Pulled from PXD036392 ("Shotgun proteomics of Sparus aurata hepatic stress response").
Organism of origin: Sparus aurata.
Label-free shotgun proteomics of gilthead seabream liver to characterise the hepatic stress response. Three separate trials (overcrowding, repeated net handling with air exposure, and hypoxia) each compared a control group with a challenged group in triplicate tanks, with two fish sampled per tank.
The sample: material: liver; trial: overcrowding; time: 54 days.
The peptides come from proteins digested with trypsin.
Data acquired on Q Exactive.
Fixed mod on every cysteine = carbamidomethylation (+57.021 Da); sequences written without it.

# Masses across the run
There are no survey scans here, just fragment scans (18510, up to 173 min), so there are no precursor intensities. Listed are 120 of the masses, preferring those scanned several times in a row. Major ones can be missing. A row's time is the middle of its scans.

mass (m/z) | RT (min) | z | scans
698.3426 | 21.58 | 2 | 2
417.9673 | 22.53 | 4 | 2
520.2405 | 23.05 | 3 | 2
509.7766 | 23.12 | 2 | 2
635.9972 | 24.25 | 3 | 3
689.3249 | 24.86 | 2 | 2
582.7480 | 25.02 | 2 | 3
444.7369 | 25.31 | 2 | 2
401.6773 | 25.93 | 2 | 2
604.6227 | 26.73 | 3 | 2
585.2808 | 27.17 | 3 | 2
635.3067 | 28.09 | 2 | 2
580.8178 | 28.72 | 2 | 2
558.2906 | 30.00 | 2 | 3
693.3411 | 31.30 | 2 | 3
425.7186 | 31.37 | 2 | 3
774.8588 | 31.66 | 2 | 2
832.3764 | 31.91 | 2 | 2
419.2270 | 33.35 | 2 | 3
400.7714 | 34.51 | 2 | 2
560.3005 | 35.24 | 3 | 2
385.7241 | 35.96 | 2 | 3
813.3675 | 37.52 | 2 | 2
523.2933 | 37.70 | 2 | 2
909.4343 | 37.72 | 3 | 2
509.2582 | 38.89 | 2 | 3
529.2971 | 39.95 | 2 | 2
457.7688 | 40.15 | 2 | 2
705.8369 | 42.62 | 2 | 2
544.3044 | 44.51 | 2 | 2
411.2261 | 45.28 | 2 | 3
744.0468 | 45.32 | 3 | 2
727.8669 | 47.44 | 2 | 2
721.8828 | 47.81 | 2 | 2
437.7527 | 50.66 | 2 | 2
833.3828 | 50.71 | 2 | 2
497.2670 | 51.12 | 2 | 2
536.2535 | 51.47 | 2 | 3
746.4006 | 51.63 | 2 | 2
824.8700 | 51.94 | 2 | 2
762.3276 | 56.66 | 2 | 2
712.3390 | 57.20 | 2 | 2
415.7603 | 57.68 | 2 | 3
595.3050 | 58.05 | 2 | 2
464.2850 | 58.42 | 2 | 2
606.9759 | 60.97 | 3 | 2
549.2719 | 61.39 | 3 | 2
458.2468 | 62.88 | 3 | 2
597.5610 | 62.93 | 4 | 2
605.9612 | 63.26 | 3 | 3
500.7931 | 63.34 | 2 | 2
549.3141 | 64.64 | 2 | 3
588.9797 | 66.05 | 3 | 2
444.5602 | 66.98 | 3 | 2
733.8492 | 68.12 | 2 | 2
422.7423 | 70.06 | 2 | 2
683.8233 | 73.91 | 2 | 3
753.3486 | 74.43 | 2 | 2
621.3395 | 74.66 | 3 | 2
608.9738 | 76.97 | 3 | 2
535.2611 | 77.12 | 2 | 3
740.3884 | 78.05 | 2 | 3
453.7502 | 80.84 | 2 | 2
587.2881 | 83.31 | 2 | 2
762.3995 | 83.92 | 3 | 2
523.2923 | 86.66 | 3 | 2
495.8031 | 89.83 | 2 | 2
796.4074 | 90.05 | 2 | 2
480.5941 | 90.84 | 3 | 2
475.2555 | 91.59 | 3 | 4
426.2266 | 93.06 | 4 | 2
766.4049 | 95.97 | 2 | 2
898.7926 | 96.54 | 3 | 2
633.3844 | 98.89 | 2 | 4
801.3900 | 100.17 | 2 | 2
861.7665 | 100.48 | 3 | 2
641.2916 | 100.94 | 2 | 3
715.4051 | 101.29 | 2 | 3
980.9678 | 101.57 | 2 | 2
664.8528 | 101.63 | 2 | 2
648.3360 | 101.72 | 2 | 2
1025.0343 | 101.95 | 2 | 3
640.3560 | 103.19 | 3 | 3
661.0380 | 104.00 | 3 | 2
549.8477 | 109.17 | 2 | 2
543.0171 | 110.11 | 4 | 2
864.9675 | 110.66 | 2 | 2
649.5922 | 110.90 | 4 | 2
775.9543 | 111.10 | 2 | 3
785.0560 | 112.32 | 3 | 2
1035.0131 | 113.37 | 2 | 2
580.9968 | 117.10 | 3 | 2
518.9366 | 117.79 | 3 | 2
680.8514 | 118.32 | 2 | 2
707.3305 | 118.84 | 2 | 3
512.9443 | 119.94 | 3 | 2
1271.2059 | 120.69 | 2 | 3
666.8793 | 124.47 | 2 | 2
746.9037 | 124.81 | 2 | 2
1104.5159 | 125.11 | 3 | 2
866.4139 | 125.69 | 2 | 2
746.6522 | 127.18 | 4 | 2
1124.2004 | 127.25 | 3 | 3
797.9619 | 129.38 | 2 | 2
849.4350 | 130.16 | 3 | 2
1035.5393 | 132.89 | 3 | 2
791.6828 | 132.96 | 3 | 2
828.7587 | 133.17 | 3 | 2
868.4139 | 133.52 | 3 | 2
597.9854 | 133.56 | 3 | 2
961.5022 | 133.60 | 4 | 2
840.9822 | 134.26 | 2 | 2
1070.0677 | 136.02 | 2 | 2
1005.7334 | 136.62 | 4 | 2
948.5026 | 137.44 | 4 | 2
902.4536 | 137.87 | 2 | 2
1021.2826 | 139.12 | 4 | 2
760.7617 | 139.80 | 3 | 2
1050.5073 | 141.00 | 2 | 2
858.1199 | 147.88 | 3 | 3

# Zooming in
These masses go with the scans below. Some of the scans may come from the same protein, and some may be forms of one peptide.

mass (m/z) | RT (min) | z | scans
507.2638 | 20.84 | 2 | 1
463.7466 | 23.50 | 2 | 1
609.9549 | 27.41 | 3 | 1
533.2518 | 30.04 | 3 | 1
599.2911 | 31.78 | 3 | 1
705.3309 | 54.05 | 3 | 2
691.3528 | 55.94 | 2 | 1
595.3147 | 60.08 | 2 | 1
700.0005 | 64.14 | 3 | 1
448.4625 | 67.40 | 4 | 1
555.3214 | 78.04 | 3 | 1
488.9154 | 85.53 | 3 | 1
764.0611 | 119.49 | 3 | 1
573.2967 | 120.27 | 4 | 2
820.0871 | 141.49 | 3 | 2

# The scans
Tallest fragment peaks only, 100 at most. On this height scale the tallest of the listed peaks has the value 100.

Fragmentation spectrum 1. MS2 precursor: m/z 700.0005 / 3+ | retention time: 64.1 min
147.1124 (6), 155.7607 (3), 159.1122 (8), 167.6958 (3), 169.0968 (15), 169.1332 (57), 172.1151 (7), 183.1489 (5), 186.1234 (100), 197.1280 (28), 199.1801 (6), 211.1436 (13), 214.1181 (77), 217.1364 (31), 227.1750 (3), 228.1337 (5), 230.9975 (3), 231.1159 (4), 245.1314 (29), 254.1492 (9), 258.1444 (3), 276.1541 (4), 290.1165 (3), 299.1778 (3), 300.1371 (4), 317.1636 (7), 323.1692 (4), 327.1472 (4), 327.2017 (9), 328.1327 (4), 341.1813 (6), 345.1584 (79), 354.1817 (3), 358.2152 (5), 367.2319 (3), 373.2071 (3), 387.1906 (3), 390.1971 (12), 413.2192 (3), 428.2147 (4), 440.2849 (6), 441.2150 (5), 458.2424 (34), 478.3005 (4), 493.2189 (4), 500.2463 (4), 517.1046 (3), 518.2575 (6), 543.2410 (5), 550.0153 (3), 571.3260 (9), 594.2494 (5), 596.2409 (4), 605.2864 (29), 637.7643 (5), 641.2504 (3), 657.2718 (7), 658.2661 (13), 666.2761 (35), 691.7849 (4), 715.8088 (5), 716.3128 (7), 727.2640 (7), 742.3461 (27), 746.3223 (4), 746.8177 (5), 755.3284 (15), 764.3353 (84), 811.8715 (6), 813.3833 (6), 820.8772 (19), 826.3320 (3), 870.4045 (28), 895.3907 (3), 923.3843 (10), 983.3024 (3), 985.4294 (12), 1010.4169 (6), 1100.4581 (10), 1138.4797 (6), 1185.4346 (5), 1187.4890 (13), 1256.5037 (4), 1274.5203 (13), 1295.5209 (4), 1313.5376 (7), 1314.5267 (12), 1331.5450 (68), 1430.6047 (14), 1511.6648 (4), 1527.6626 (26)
Interpretation: NVMLLPVGSSDDGAHSQNEK
Probability correct: 99%
Ions assigned: 147.1124 y1 | 169.1332 int. PV-CO | 183.1489 int. LP-CO | 186.1234 a2 | 197.1280 int. PV | 199.1801 int. LL-CO | 211.1436 int. LP | 214.1181 b2 | 217.1364 int. ML-CO | 227.1750 int. LL | 231.1159 int. VM | 245.1314 int. ML | 254.1492 int. PVG | 258.1444 y2-H2O | 276.1541 y2 | 317.1636 a3 | 327.1472 b3-H2O | 328.1327 b3-NH3 | 341.1813 int. PVGS | 345.1584 b3 | 358.2152 int. MLL | 367.2319 int. LPVG | 390.1971 y3 | 428.2147 int. PVGSS | 441.2150 b4-NH3 | 458.2424 b4 | 493.2189 y9(2+) | 500.2463 y4-H2O | 518.2575 y4 | 543.2410 int. PVGSSD | 571.3260 b5 | 594.2494 y11(2+) | 605.2864 y5 | 637.7643 y12(2+) | 657.2718 y13-H2O(2+) | 666.2761 y13(2+) | 715.8088 y14(2+) | 716.3128 y14(2+) M+1 | 742.3461 y6 | 755.3284 y15-H2O(2+) | 764.3353 y15(2+) | 811.8715 y16-H2O(2+) | 813.3833 y7 | 820.8772 y16(2+) | 870.4045 y8 | 985.4294 y9 | 1100.4581 y10 | 1187.4890 y11 | 1256.5037 y12-H2O | 1274.5203 y12 | 1313.5376 y13-H2O | 1314.5267 y13-NH3 | 1331.5450 y13 | 1430.6047 y14 | 1527.6626 y15

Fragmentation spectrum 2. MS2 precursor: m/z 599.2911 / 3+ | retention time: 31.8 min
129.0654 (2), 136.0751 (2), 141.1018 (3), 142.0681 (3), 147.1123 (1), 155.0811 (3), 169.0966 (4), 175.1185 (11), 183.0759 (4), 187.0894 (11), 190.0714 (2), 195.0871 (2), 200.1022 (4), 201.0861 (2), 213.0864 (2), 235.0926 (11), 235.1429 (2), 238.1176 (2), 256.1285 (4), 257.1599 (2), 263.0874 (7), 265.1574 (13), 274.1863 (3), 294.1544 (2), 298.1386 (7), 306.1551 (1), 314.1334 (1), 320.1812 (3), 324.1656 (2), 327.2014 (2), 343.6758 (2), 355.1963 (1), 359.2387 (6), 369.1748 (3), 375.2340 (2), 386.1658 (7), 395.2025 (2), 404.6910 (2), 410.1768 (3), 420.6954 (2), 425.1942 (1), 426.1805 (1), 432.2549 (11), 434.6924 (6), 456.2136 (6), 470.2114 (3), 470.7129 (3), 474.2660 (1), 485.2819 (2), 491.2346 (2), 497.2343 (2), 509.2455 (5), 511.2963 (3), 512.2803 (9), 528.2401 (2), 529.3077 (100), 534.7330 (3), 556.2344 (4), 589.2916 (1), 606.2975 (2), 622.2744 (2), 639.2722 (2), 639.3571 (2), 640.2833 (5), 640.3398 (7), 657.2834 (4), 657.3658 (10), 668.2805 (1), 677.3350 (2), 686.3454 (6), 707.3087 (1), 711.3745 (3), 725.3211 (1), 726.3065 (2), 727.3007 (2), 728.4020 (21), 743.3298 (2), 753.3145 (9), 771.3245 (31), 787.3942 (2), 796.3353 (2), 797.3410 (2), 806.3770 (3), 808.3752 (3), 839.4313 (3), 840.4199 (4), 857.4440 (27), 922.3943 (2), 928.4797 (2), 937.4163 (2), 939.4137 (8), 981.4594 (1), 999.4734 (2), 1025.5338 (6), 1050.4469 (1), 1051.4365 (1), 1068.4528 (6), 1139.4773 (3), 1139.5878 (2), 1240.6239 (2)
Interpretation: MMVGHTNPAEAQPGTVR
Probability correct: 99%
Ions assigned: 141.1018 int. PA-CO | 155.0811 int. PG | 169.0966 int. PA | 175.1185 y1 | 183.0759 int. AE-H2O | 195.0871 int. GH | 200.1022 int. AQ | 201.0861 int. AE | 235.0926 a2 | 238.1176 int. PGT-H2O | 256.1285 int. PGT | 257.1599 y2-NH3 | 263.0874 b2 | 265.1574 y5(2+) | 274.1863 y2 | 294.1544 int. VGH | 298.1386 int. PAE | 320.1812 y6-H2O(2+) | 355.1963 int. PGTV | 369.1748 int. PAEA | 375.2340 y3 | 386.1658 b7(2+) | 395.2025 int. VGHT | 410.1768 int. GHTN | 425.1942 int. MVGH | 426.1805 b8-NH3(2+) | 432.2549 y4 | 434.6924 b8(2+) | 470.2114 b9(2+) | 470.7129 b9(2+) M+1 | 497.2343 int. PAEAQ | 511.2963 y5-H2O | 512.2803 y5-NH3 | 528.2401 a5 | 529.3077 y5 | 534.7330 b10(2+) | 556.2344 b5 | 639.2722 b6-H2O | 639.3571 y6-H2O | 640.3398 y6-NH3 | 657.2834 b6 | 657.3658 y6 | 711.3745 y7-NH3 | 728.4020 y7 | 743.3298 a7 | 753.3145 b7-H2O | 771.3245 b7 | 839.4313 y8-H2O | 840.4199 y8-NH3 | 857.4440 y8 | 922.3943 b9-NH3 | 928.4797 y9 | 939.4137 b9 | 1025.5338 y10 | 1050.4469 b10-H2O | 1051.4365 b10-NH3 | 1068.4528 b10 | 1240.6239 y12
Apparently also in the isolation window: VSHPSCQPDTPDDLRA, 3+, precursor 598.94. Ions: 324.1656 b3 | 359.2387 y3 | 474.2660 y4 | 589.2916 y5 | 668.2805 b6 | 686.3454 y6 | 787.3942 y7 | 796.3353 b7 | 999.4734 y9

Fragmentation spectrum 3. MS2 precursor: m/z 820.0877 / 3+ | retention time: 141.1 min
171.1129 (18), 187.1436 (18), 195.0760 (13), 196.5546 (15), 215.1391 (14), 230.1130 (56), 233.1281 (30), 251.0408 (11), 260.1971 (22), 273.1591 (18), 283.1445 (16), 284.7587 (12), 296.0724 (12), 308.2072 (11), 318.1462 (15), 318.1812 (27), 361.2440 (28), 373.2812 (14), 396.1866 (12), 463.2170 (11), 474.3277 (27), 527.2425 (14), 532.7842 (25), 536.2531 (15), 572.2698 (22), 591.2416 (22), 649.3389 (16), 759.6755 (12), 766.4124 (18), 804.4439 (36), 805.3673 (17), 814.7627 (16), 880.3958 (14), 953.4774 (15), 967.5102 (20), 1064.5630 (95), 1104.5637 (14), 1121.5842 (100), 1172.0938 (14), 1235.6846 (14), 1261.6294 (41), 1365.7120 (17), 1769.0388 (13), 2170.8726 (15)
Interpretation: VAFYTALTDAGNLGPYNTDITLK
Probability correct: 90%
Ions assigned: 171.1129 b2 | 187.1436 int. LT-CO | 215.1391 int. LT | 260.1971 y2 | 318.1462 int. GPY | 318.1812 b3 | 361.2440 y3 | 474.3277 y4 | 532.7842 y9(2+) | 591.2416 int. PYNTD | 766.4124 b7 | 804.4439 y7 | 967.5102 y8 | 1064.5630 y9 | 1104.5637 y10-NH3 | 1121.5842 y10

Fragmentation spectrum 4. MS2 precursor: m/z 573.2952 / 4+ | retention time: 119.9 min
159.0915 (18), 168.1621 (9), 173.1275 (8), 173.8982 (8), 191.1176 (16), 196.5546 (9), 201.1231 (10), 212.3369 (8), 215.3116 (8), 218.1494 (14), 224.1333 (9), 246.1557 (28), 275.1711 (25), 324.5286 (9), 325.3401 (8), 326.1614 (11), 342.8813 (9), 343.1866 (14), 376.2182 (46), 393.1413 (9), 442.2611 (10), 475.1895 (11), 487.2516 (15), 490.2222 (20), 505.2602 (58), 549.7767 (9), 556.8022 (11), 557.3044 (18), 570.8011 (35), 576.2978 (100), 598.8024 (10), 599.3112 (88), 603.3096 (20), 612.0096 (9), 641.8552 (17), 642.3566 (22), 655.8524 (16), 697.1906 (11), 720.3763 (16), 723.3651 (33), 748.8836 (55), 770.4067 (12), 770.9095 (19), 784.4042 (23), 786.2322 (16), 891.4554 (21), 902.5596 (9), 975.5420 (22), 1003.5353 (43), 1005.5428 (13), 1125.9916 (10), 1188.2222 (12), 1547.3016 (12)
Interpretation: WRYPSLSLHGIEGAFAETGAK
Probability correct: 99%
Ions assigned: 159.0915 immonium W | 201.1231 y2-NH3 | 218.1494 y2 | 275.1711 y3 | 326.1614 b2-NH3 | 343.1866 b2 | 376.2182 y4 | 487.2516 y5-H2O | 505.2602 y5 | 570.8011 b9(2+) | 576.2978 y6 | 599.3112 b10(2+) | 655.8524 b11(2+) | 720.3763 b12(2+) | 723.3651 y7 | 748.8836 b13(2+) | 784.4042 b14(2+) | 975.5420 a8 | 1003.5353 b8

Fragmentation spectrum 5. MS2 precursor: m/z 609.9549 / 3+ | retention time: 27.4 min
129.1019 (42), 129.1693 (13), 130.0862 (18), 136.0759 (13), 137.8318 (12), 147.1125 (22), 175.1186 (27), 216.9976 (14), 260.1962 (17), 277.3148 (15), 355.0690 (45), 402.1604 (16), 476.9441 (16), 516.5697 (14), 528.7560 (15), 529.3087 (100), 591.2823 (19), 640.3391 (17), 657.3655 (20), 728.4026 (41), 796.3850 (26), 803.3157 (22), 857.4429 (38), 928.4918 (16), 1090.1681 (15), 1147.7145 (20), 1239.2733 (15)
Against scan 2, this peptide measures about 31.99 Da heavier. Shared peaks include scan 2's y1, y5, y6, y7 and y8. Moved by the same mass, divided by the ion's charge: that scan's b7 to 803.3157, b7(2+) to 402.1604.
Interpretation: M(ox)M(ox)VGHTNPAEAQPGTVR
Probability correct: 90%
Ions assigned: 175.1186 y1 | 402.1604 b7(2+) | 529.3087 y5 | 640.3391 y6-NH3 | 657.3655 y6 | 728.4026 y7 | 803.3157 b7 | 857.4429 y8

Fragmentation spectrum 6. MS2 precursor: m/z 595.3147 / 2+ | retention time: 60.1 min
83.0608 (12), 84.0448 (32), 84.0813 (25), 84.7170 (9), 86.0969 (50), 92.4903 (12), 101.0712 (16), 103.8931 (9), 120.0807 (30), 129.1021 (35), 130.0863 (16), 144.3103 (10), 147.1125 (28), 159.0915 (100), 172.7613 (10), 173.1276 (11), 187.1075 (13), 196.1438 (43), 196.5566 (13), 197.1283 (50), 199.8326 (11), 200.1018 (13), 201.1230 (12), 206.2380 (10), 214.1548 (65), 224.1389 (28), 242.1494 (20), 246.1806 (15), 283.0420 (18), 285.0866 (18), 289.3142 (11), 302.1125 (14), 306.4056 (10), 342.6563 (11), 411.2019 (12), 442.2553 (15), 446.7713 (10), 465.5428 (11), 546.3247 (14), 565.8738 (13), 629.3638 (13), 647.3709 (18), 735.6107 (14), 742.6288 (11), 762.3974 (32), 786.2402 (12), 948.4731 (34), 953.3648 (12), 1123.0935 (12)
Interpretation: QLWDTAQTVK
Probability correct: 99%
Ions assigned: 84.0448 immonium Q-NH3 | 84.0813 immonium K-NH3 | 86.0969 immonium L/I | 101.0712 a1 | 129.1021 y1-H2O | 130.0863 y1-NH3 | 147.1125 y1 | 159.0915 immonium W | 173.1276 int. TV-CO | 200.1018 int. AQ | 201.1230 int. TV | 214.1548 a2 | 224.1389 b2-H2O | 242.1494 b2 | 246.1806 y2 | 302.1125 int. WD | 411.2019 b3-NH3 | 546.3247 y5 | 629.3638 y6-H2O | 647.3709 y6 | 762.3974 y7 | 948.4731 y8

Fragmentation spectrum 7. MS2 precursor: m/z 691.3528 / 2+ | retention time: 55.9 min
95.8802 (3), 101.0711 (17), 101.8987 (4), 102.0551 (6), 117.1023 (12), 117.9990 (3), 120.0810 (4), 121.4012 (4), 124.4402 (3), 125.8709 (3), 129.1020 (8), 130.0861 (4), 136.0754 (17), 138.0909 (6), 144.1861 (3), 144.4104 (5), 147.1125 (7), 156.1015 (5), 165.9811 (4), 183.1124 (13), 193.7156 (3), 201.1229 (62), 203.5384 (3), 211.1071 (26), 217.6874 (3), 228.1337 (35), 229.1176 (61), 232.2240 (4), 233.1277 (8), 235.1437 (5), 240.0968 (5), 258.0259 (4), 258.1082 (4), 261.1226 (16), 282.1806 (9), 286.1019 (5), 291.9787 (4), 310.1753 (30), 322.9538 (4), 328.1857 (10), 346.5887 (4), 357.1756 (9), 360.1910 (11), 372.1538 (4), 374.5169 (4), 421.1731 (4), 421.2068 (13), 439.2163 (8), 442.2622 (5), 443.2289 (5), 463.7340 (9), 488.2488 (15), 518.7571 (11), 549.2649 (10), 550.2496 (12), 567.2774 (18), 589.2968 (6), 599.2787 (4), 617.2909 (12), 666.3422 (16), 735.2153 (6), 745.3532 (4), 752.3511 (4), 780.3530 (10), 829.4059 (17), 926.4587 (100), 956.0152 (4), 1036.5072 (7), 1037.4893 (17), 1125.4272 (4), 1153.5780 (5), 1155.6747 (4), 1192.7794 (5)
Interpretation: EVVQPYVQEYK
Probability correct: 99%
Ions assigned: 101.0711 immonium Q | 102.0551 a1 | 129.1020 y1-H2O | 130.0861 y1-NH3 | 136.0754 immonium Y | 147.1125 y1 | 201.1229 a2 | 211.1071 b2-H2O | 228.1337 int. VQ | 229.1176 b2 | 233.1277 int. PY-CO | 240.0968 int. QE-H2O | 258.1082 int. QE | 261.1226 int. PY | 310.1753 y2 | 328.1857 b3 | 357.1756 int. VQE | 360.1910 int. PYV | 421.1731 int. QEY | 421.2068 y3-H2O | 439.2163 y3 | 463.7340 y7(2+) | 488.2488 int. VQPY | 518.7571 y8-H2O(2+) | 549.2649 y4-H2O | 550.2496 y4-NH3 | 567.2774 y4 | 617.2909 int. PYVQE | 666.3422 y5 | 780.3530 int. PYVQEY | 829.4059 y6 | 926.4587 y7 | 1036.5072 y8-H2O | 1037.4893 y8-NH3 | 1153.5780 y9

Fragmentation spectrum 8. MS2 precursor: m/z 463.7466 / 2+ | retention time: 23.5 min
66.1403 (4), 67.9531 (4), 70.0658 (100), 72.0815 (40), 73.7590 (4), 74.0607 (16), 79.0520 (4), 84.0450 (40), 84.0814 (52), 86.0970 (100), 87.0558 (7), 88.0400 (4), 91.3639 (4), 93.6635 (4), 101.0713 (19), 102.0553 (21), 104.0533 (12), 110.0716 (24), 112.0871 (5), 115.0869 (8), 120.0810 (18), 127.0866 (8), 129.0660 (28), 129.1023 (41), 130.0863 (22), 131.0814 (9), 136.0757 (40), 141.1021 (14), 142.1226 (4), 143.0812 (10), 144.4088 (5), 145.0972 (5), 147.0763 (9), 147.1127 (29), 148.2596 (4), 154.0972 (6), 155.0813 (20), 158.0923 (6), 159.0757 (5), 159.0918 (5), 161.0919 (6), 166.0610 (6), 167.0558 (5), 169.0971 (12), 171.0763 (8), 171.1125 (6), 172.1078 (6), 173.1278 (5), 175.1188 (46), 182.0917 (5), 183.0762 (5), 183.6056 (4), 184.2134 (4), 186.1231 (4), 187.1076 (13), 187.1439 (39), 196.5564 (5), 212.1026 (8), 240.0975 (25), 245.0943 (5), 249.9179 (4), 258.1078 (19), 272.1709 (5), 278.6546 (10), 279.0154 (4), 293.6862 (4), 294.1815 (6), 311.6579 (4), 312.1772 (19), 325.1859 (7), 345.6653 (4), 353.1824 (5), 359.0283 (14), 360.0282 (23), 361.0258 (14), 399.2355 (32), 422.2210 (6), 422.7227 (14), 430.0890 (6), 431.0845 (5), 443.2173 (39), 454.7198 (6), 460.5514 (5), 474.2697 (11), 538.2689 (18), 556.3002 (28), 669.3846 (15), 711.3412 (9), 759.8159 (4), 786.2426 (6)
Interpretation: EQILMHR
Probability correct: 80%
Ions assigned: 84.0450 immonium E-H2O | 86.0970 immonium L/I | 101.0713 immonium Q | 102.0553 a1 | 104.0533 immonium M | 110.0716 immonium H | 112.0871 immonium R-NH3 | 158.0923 y1-NH3 | 175.1188 y1 | 240.0975 b2-H2O | 258.1078 b2 | 278.6546 y4(2+) | 312.1772 y2 | 353.1824 b3-H2O | 443.2173 y3 | 556.3002 y4 | 669.3846 y5

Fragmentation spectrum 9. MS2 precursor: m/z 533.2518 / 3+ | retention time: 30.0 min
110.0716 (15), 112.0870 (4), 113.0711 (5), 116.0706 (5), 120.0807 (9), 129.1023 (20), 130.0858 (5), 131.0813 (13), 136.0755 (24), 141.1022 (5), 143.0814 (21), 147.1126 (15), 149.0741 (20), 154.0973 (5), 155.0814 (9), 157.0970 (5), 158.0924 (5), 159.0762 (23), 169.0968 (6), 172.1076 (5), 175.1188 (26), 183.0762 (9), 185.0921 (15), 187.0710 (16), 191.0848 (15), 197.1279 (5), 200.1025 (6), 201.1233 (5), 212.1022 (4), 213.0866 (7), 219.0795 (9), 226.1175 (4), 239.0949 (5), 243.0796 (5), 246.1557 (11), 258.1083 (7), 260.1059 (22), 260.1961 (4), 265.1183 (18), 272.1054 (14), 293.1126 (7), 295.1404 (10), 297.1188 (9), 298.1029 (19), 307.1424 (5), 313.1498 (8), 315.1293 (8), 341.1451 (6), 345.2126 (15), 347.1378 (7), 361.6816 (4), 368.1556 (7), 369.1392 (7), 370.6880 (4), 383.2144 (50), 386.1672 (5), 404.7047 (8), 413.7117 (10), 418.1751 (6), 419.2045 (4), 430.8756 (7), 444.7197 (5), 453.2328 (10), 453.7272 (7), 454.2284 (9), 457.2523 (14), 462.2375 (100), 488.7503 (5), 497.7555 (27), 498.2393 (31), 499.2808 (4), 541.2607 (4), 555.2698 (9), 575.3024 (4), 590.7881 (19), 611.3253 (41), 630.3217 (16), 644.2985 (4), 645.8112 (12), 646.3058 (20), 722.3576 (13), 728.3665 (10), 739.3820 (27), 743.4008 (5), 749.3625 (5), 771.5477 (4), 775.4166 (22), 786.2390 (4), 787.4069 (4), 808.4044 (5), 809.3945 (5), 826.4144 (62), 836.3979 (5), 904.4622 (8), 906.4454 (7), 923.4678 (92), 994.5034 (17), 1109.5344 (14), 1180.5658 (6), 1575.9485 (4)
Interpretation: ASMQADAPSQLDHAR
Probability correct: 99%
Ions assigned: 110.0716 immonium H | 112.0870 immonium R-NH3 | 131.0813 a2 | 141.1022 int. AP-CO | 157.0970 int. PS-CO | 158.0924 y1-NH3 | 159.0762 b2 | 169.0968 int. AP | 172.1076 int. QA-CO | 175.1188 y1 | 185.0921 int. PS | 187.0710 int. AD | 191.0848 int. SM-CO | 200.1025 int. QA | 219.0795 int. SM | 246.1557 y2 | 258.1083 int. ADA | 260.1059 int. MQ | 272.1054 b3-H2O | 295.1404 int. PSQ-H2O | 313.1498 int. PSQ | 315.1293 int. QAD | 347.1378 int. SMQ | 361.6816 y6-NH3(2+) | 383.2144 y3 | 386.1672 int. QADA | 404.7047 y7-H2O(2+) | 413.7117 y7(2+) | 418.1751 b4 | 453.2328 y8-H2O(2+) | 453.7272 y8-NH3(2+) | 462.2375 y8(2+) | 488.7503 y9-H2O(2+) | 497.7555 y9(2+) | 498.2393 y4 | 541.2607 int. PSQLD | 555.2698 y10(2+) | 590.7881 y11(2+) | 611.3253 y5 | 645.8112 y12-H2O(2+) | 646.3058 y12-NH3(2+) | 722.3576 y6-NH3 | 739.3820 y6 | 808.4044 y7-H2O | 809.3945 y7-NH3 | 826.4144 y7 | 906.4454 y8-NH3 | 923.4678 y8 | 994.5034 y9 | 1109.5344 y10 | 1180.5658 y11

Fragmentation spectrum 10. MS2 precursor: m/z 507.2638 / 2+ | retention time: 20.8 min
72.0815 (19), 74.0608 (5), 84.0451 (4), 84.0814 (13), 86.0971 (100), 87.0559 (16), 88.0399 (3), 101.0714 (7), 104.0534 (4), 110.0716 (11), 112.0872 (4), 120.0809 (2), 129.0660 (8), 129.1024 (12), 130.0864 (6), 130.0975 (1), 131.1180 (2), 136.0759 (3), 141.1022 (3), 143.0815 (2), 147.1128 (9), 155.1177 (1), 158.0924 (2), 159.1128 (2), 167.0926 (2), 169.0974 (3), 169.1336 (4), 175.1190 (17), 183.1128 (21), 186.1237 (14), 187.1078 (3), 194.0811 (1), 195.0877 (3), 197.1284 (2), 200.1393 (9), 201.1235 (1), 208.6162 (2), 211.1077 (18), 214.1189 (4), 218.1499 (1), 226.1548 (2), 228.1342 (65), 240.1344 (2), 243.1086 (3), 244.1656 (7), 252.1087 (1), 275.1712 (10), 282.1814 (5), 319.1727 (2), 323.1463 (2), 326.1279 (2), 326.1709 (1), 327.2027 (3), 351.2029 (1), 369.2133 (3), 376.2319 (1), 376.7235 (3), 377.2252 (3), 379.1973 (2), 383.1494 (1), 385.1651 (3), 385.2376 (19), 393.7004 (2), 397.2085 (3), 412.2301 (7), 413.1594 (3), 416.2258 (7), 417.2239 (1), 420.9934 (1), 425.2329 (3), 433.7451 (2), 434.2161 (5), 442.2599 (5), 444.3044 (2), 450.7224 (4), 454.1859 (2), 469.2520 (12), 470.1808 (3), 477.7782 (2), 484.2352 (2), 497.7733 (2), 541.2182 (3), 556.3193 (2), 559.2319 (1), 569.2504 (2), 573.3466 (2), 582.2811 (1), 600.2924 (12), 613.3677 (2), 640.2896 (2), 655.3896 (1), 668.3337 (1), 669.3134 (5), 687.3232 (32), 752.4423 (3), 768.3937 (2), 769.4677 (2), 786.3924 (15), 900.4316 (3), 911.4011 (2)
Interpretation: LNVSMGHGAK
Probability correct: 99%
Ions assigned: 72.0815 immonium V | 84.0814 immonium K-NH3 | 86.0971 immonium L/I | 87.0559 immonium N | 101.0714 int. GA-CO | 104.0534 immonium M | 110.0716 immonium H | 129.0660 int. GA | 129.1024 y1-H2O | 130.0864 y1-NH3 | 147.1128 y1 | 159.1128 int. VS-CO | 167.0926 int. GH-CO | 169.0974 int. VS-H2O | 186.1237 int. NV-CO | 187.1078 int. VS | 195.0877 int. GH | 200.1393 a2 | 201.1235 y2-NH3 | 211.1077 b2-NH3 | 214.1189 int. NV | 218.1499 y2 | 228.1342 b2 | 252.1087 int. GHG | 275.1712 y3 | 323.1463 int. GHGA | 326.1279 int. MGH | 327.2027 b3 | 383.1494 int. MGHG | 393.7004 y8(2+) | 397.2085 b4-NH3 | 412.2301 y4 | 413.1594 int. SMGH | 450.7224 y9(2+) | 469.2520 y5 | 600.2924 y6 | 669.3134 y7-H2O | 687.3232 y7 | 786.3924 y8 | 900.4316 y9

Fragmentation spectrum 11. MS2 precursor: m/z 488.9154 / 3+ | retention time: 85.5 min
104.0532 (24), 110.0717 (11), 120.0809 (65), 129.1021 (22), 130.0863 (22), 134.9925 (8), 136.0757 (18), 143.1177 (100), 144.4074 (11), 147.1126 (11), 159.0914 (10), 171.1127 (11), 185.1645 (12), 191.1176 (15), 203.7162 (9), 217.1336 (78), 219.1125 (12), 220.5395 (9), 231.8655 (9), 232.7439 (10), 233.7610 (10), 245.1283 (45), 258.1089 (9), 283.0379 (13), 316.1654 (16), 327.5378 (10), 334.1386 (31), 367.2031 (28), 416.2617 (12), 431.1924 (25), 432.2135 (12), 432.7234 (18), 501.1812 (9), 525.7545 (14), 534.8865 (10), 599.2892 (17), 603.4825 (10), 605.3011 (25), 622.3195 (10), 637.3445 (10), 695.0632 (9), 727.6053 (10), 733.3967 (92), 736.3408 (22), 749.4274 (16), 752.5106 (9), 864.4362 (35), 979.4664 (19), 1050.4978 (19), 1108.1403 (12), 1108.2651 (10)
Interpretation: GIPFADMPGRFEK
Probability correct: 99%
Ions assigned: 104.0532 immonium M | 120.0809 immonium F | 129.1021 y1-H2O | 130.0863 y1-NH3 | 143.1177 a2 | 147.1126 y1 | 171.1127 b2 | 191.1176 int. FA-CO | 217.1336 int. PF-CO | 219.1125 int. FA | 245.1283 int. PF | 316.1654 int. PFA | 334.1386 int. FAD | 367.2031 y6(2+) | 431.1924 int. PFAD | 432.2135 y11(3+) | 432.7234 y7(2+) | 525.7545 y9(2+) | 599.2892 y10(2+) | 733.3967 y6 | 864.4362 y7 | 979.4664 y8 | 1050.4978 y9

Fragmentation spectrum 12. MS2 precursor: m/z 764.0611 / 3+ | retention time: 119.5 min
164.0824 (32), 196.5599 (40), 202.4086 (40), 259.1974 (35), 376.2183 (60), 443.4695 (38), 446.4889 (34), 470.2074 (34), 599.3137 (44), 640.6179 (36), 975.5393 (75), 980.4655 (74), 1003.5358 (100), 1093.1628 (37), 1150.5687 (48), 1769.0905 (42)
The same neutral mass as scan 4, at another charge and at about the same time. Shared peaks include scan 4's b8, b10(2+) and y4.
Interpretation: WRYPSLSLHGIEGAFAETGAK
Probability correct: 90%
Ions assigned: 376.2183 y4 | 599.3137 b10(2+) | 975.5393 a8 | 980.4655 y10 | 1003.5358 b8 | 1150.5687 y12

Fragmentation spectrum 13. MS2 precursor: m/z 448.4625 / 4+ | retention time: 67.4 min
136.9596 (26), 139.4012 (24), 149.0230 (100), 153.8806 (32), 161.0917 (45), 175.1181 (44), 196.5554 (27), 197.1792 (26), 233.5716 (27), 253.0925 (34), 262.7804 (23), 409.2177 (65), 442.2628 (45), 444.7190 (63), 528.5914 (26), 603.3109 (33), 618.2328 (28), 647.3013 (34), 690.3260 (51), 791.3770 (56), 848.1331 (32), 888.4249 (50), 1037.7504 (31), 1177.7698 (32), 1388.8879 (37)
Interpretation: TSAFDHMLPTGSHFSR
Probability correct: 90%
Ions assigned: 161.0917 a2 | 175.1181 y1 | 409.2177 y3 | 444.7190 y8(2+) | 690.3260 y6 | 791.3770 y7 | 888.4249 y8

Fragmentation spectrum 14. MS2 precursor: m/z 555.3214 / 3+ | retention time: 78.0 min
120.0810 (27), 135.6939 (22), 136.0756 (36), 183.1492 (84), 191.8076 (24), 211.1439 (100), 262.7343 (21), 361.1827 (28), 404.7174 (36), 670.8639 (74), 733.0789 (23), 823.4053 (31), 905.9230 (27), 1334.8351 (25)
Interpretation: PLIPIVVEQTGRGER
Probability correct: 60%
Ions assigned: 183.1492 a2 | 211.1439 b2 | 361.1827 y3 | 670.8639 y12(2+)

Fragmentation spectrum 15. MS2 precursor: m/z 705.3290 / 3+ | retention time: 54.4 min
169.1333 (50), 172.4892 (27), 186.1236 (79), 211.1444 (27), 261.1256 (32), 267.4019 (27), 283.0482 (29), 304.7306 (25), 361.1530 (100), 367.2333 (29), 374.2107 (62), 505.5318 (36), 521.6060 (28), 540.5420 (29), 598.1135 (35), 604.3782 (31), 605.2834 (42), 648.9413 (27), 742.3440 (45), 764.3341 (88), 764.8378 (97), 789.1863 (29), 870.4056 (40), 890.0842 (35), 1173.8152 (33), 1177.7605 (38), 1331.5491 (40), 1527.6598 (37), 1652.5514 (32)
Against scan 1, the neutral mass is about 15.99 Da heavier. The peaks in common include scan 1's y5, y6, y8, y13, y15 and y15(2+). Moved by the same mass: that scan's b3 to 361.1530.
Interpretation: NVM(ox)LLPVGSSDDGAHSQNEK
Probability correct: 90%
Ions assigned: 186.1236 a2 | 361.1530 b3 | 367.2333 int. LPVG | 374.2107 int. M(ox)LL | 605.2834 y5 | 742.3440 y6 | 764.3341 y15(2+) | 764.8378 y15(2+) M+1 | 870.4056 y8 | 1331.5491 y13 | 1527.6598 y15

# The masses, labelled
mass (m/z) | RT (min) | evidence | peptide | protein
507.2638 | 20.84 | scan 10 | LNVSMGHGAK | CNDP2
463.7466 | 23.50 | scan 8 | EQILMHR (uncertain) | CNDP2, if the peptide is right
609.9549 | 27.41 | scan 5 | M(ox)M(ox)VGHTNPAEAQPGTVR | NME4
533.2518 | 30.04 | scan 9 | ASMQADAPSQLDHAR | apoa1
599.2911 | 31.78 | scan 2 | MMVGHTNPAEAQPGTVR | NME4
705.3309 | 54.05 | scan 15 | NVM(ox)LLPVGSSDDGAHSQNEK | CNDP2
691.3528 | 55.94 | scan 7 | EVVQPYVQEYK | apoa1
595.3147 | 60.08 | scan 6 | QLWDTAQTVK | GYS1
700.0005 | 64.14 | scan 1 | NVMLLPVGSSDDGAHSQNEK | CNDP2
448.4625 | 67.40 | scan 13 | TSAFDHMLPTGSHFSR | TST
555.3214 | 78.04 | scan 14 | PLIPIVVEQTGRGER (uncertain) | CLPP, if the peptide is right
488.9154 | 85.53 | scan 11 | GIPFADMPGRFEK | CEL
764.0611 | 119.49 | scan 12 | WRYPSLSLHGIEGAFAETGAK | CNDP2
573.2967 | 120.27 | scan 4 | WRYPSLSLHGIEGAFAETGAK | CNDP2
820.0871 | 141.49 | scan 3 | VAFYTALTDAGNLGPYNTDITLK | C1q domain-containing protein (A0A671U0U7)

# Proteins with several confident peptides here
- Scans 1, 4, 10, 12 and 15: 3 peptides of Cytosolic non-specific dipeptidase (CNDP2, A0A671W6L7). These scans cover residues 309-329, 374-383 and 431-450 of its 474 residues. Scan 8 may belong here too.
- Scans 7 and 9: 2 peptides of Apolipoprotein A-I (apoa1, O42175). These scans cover residues 19-33 and 203-213 of its 260 residues.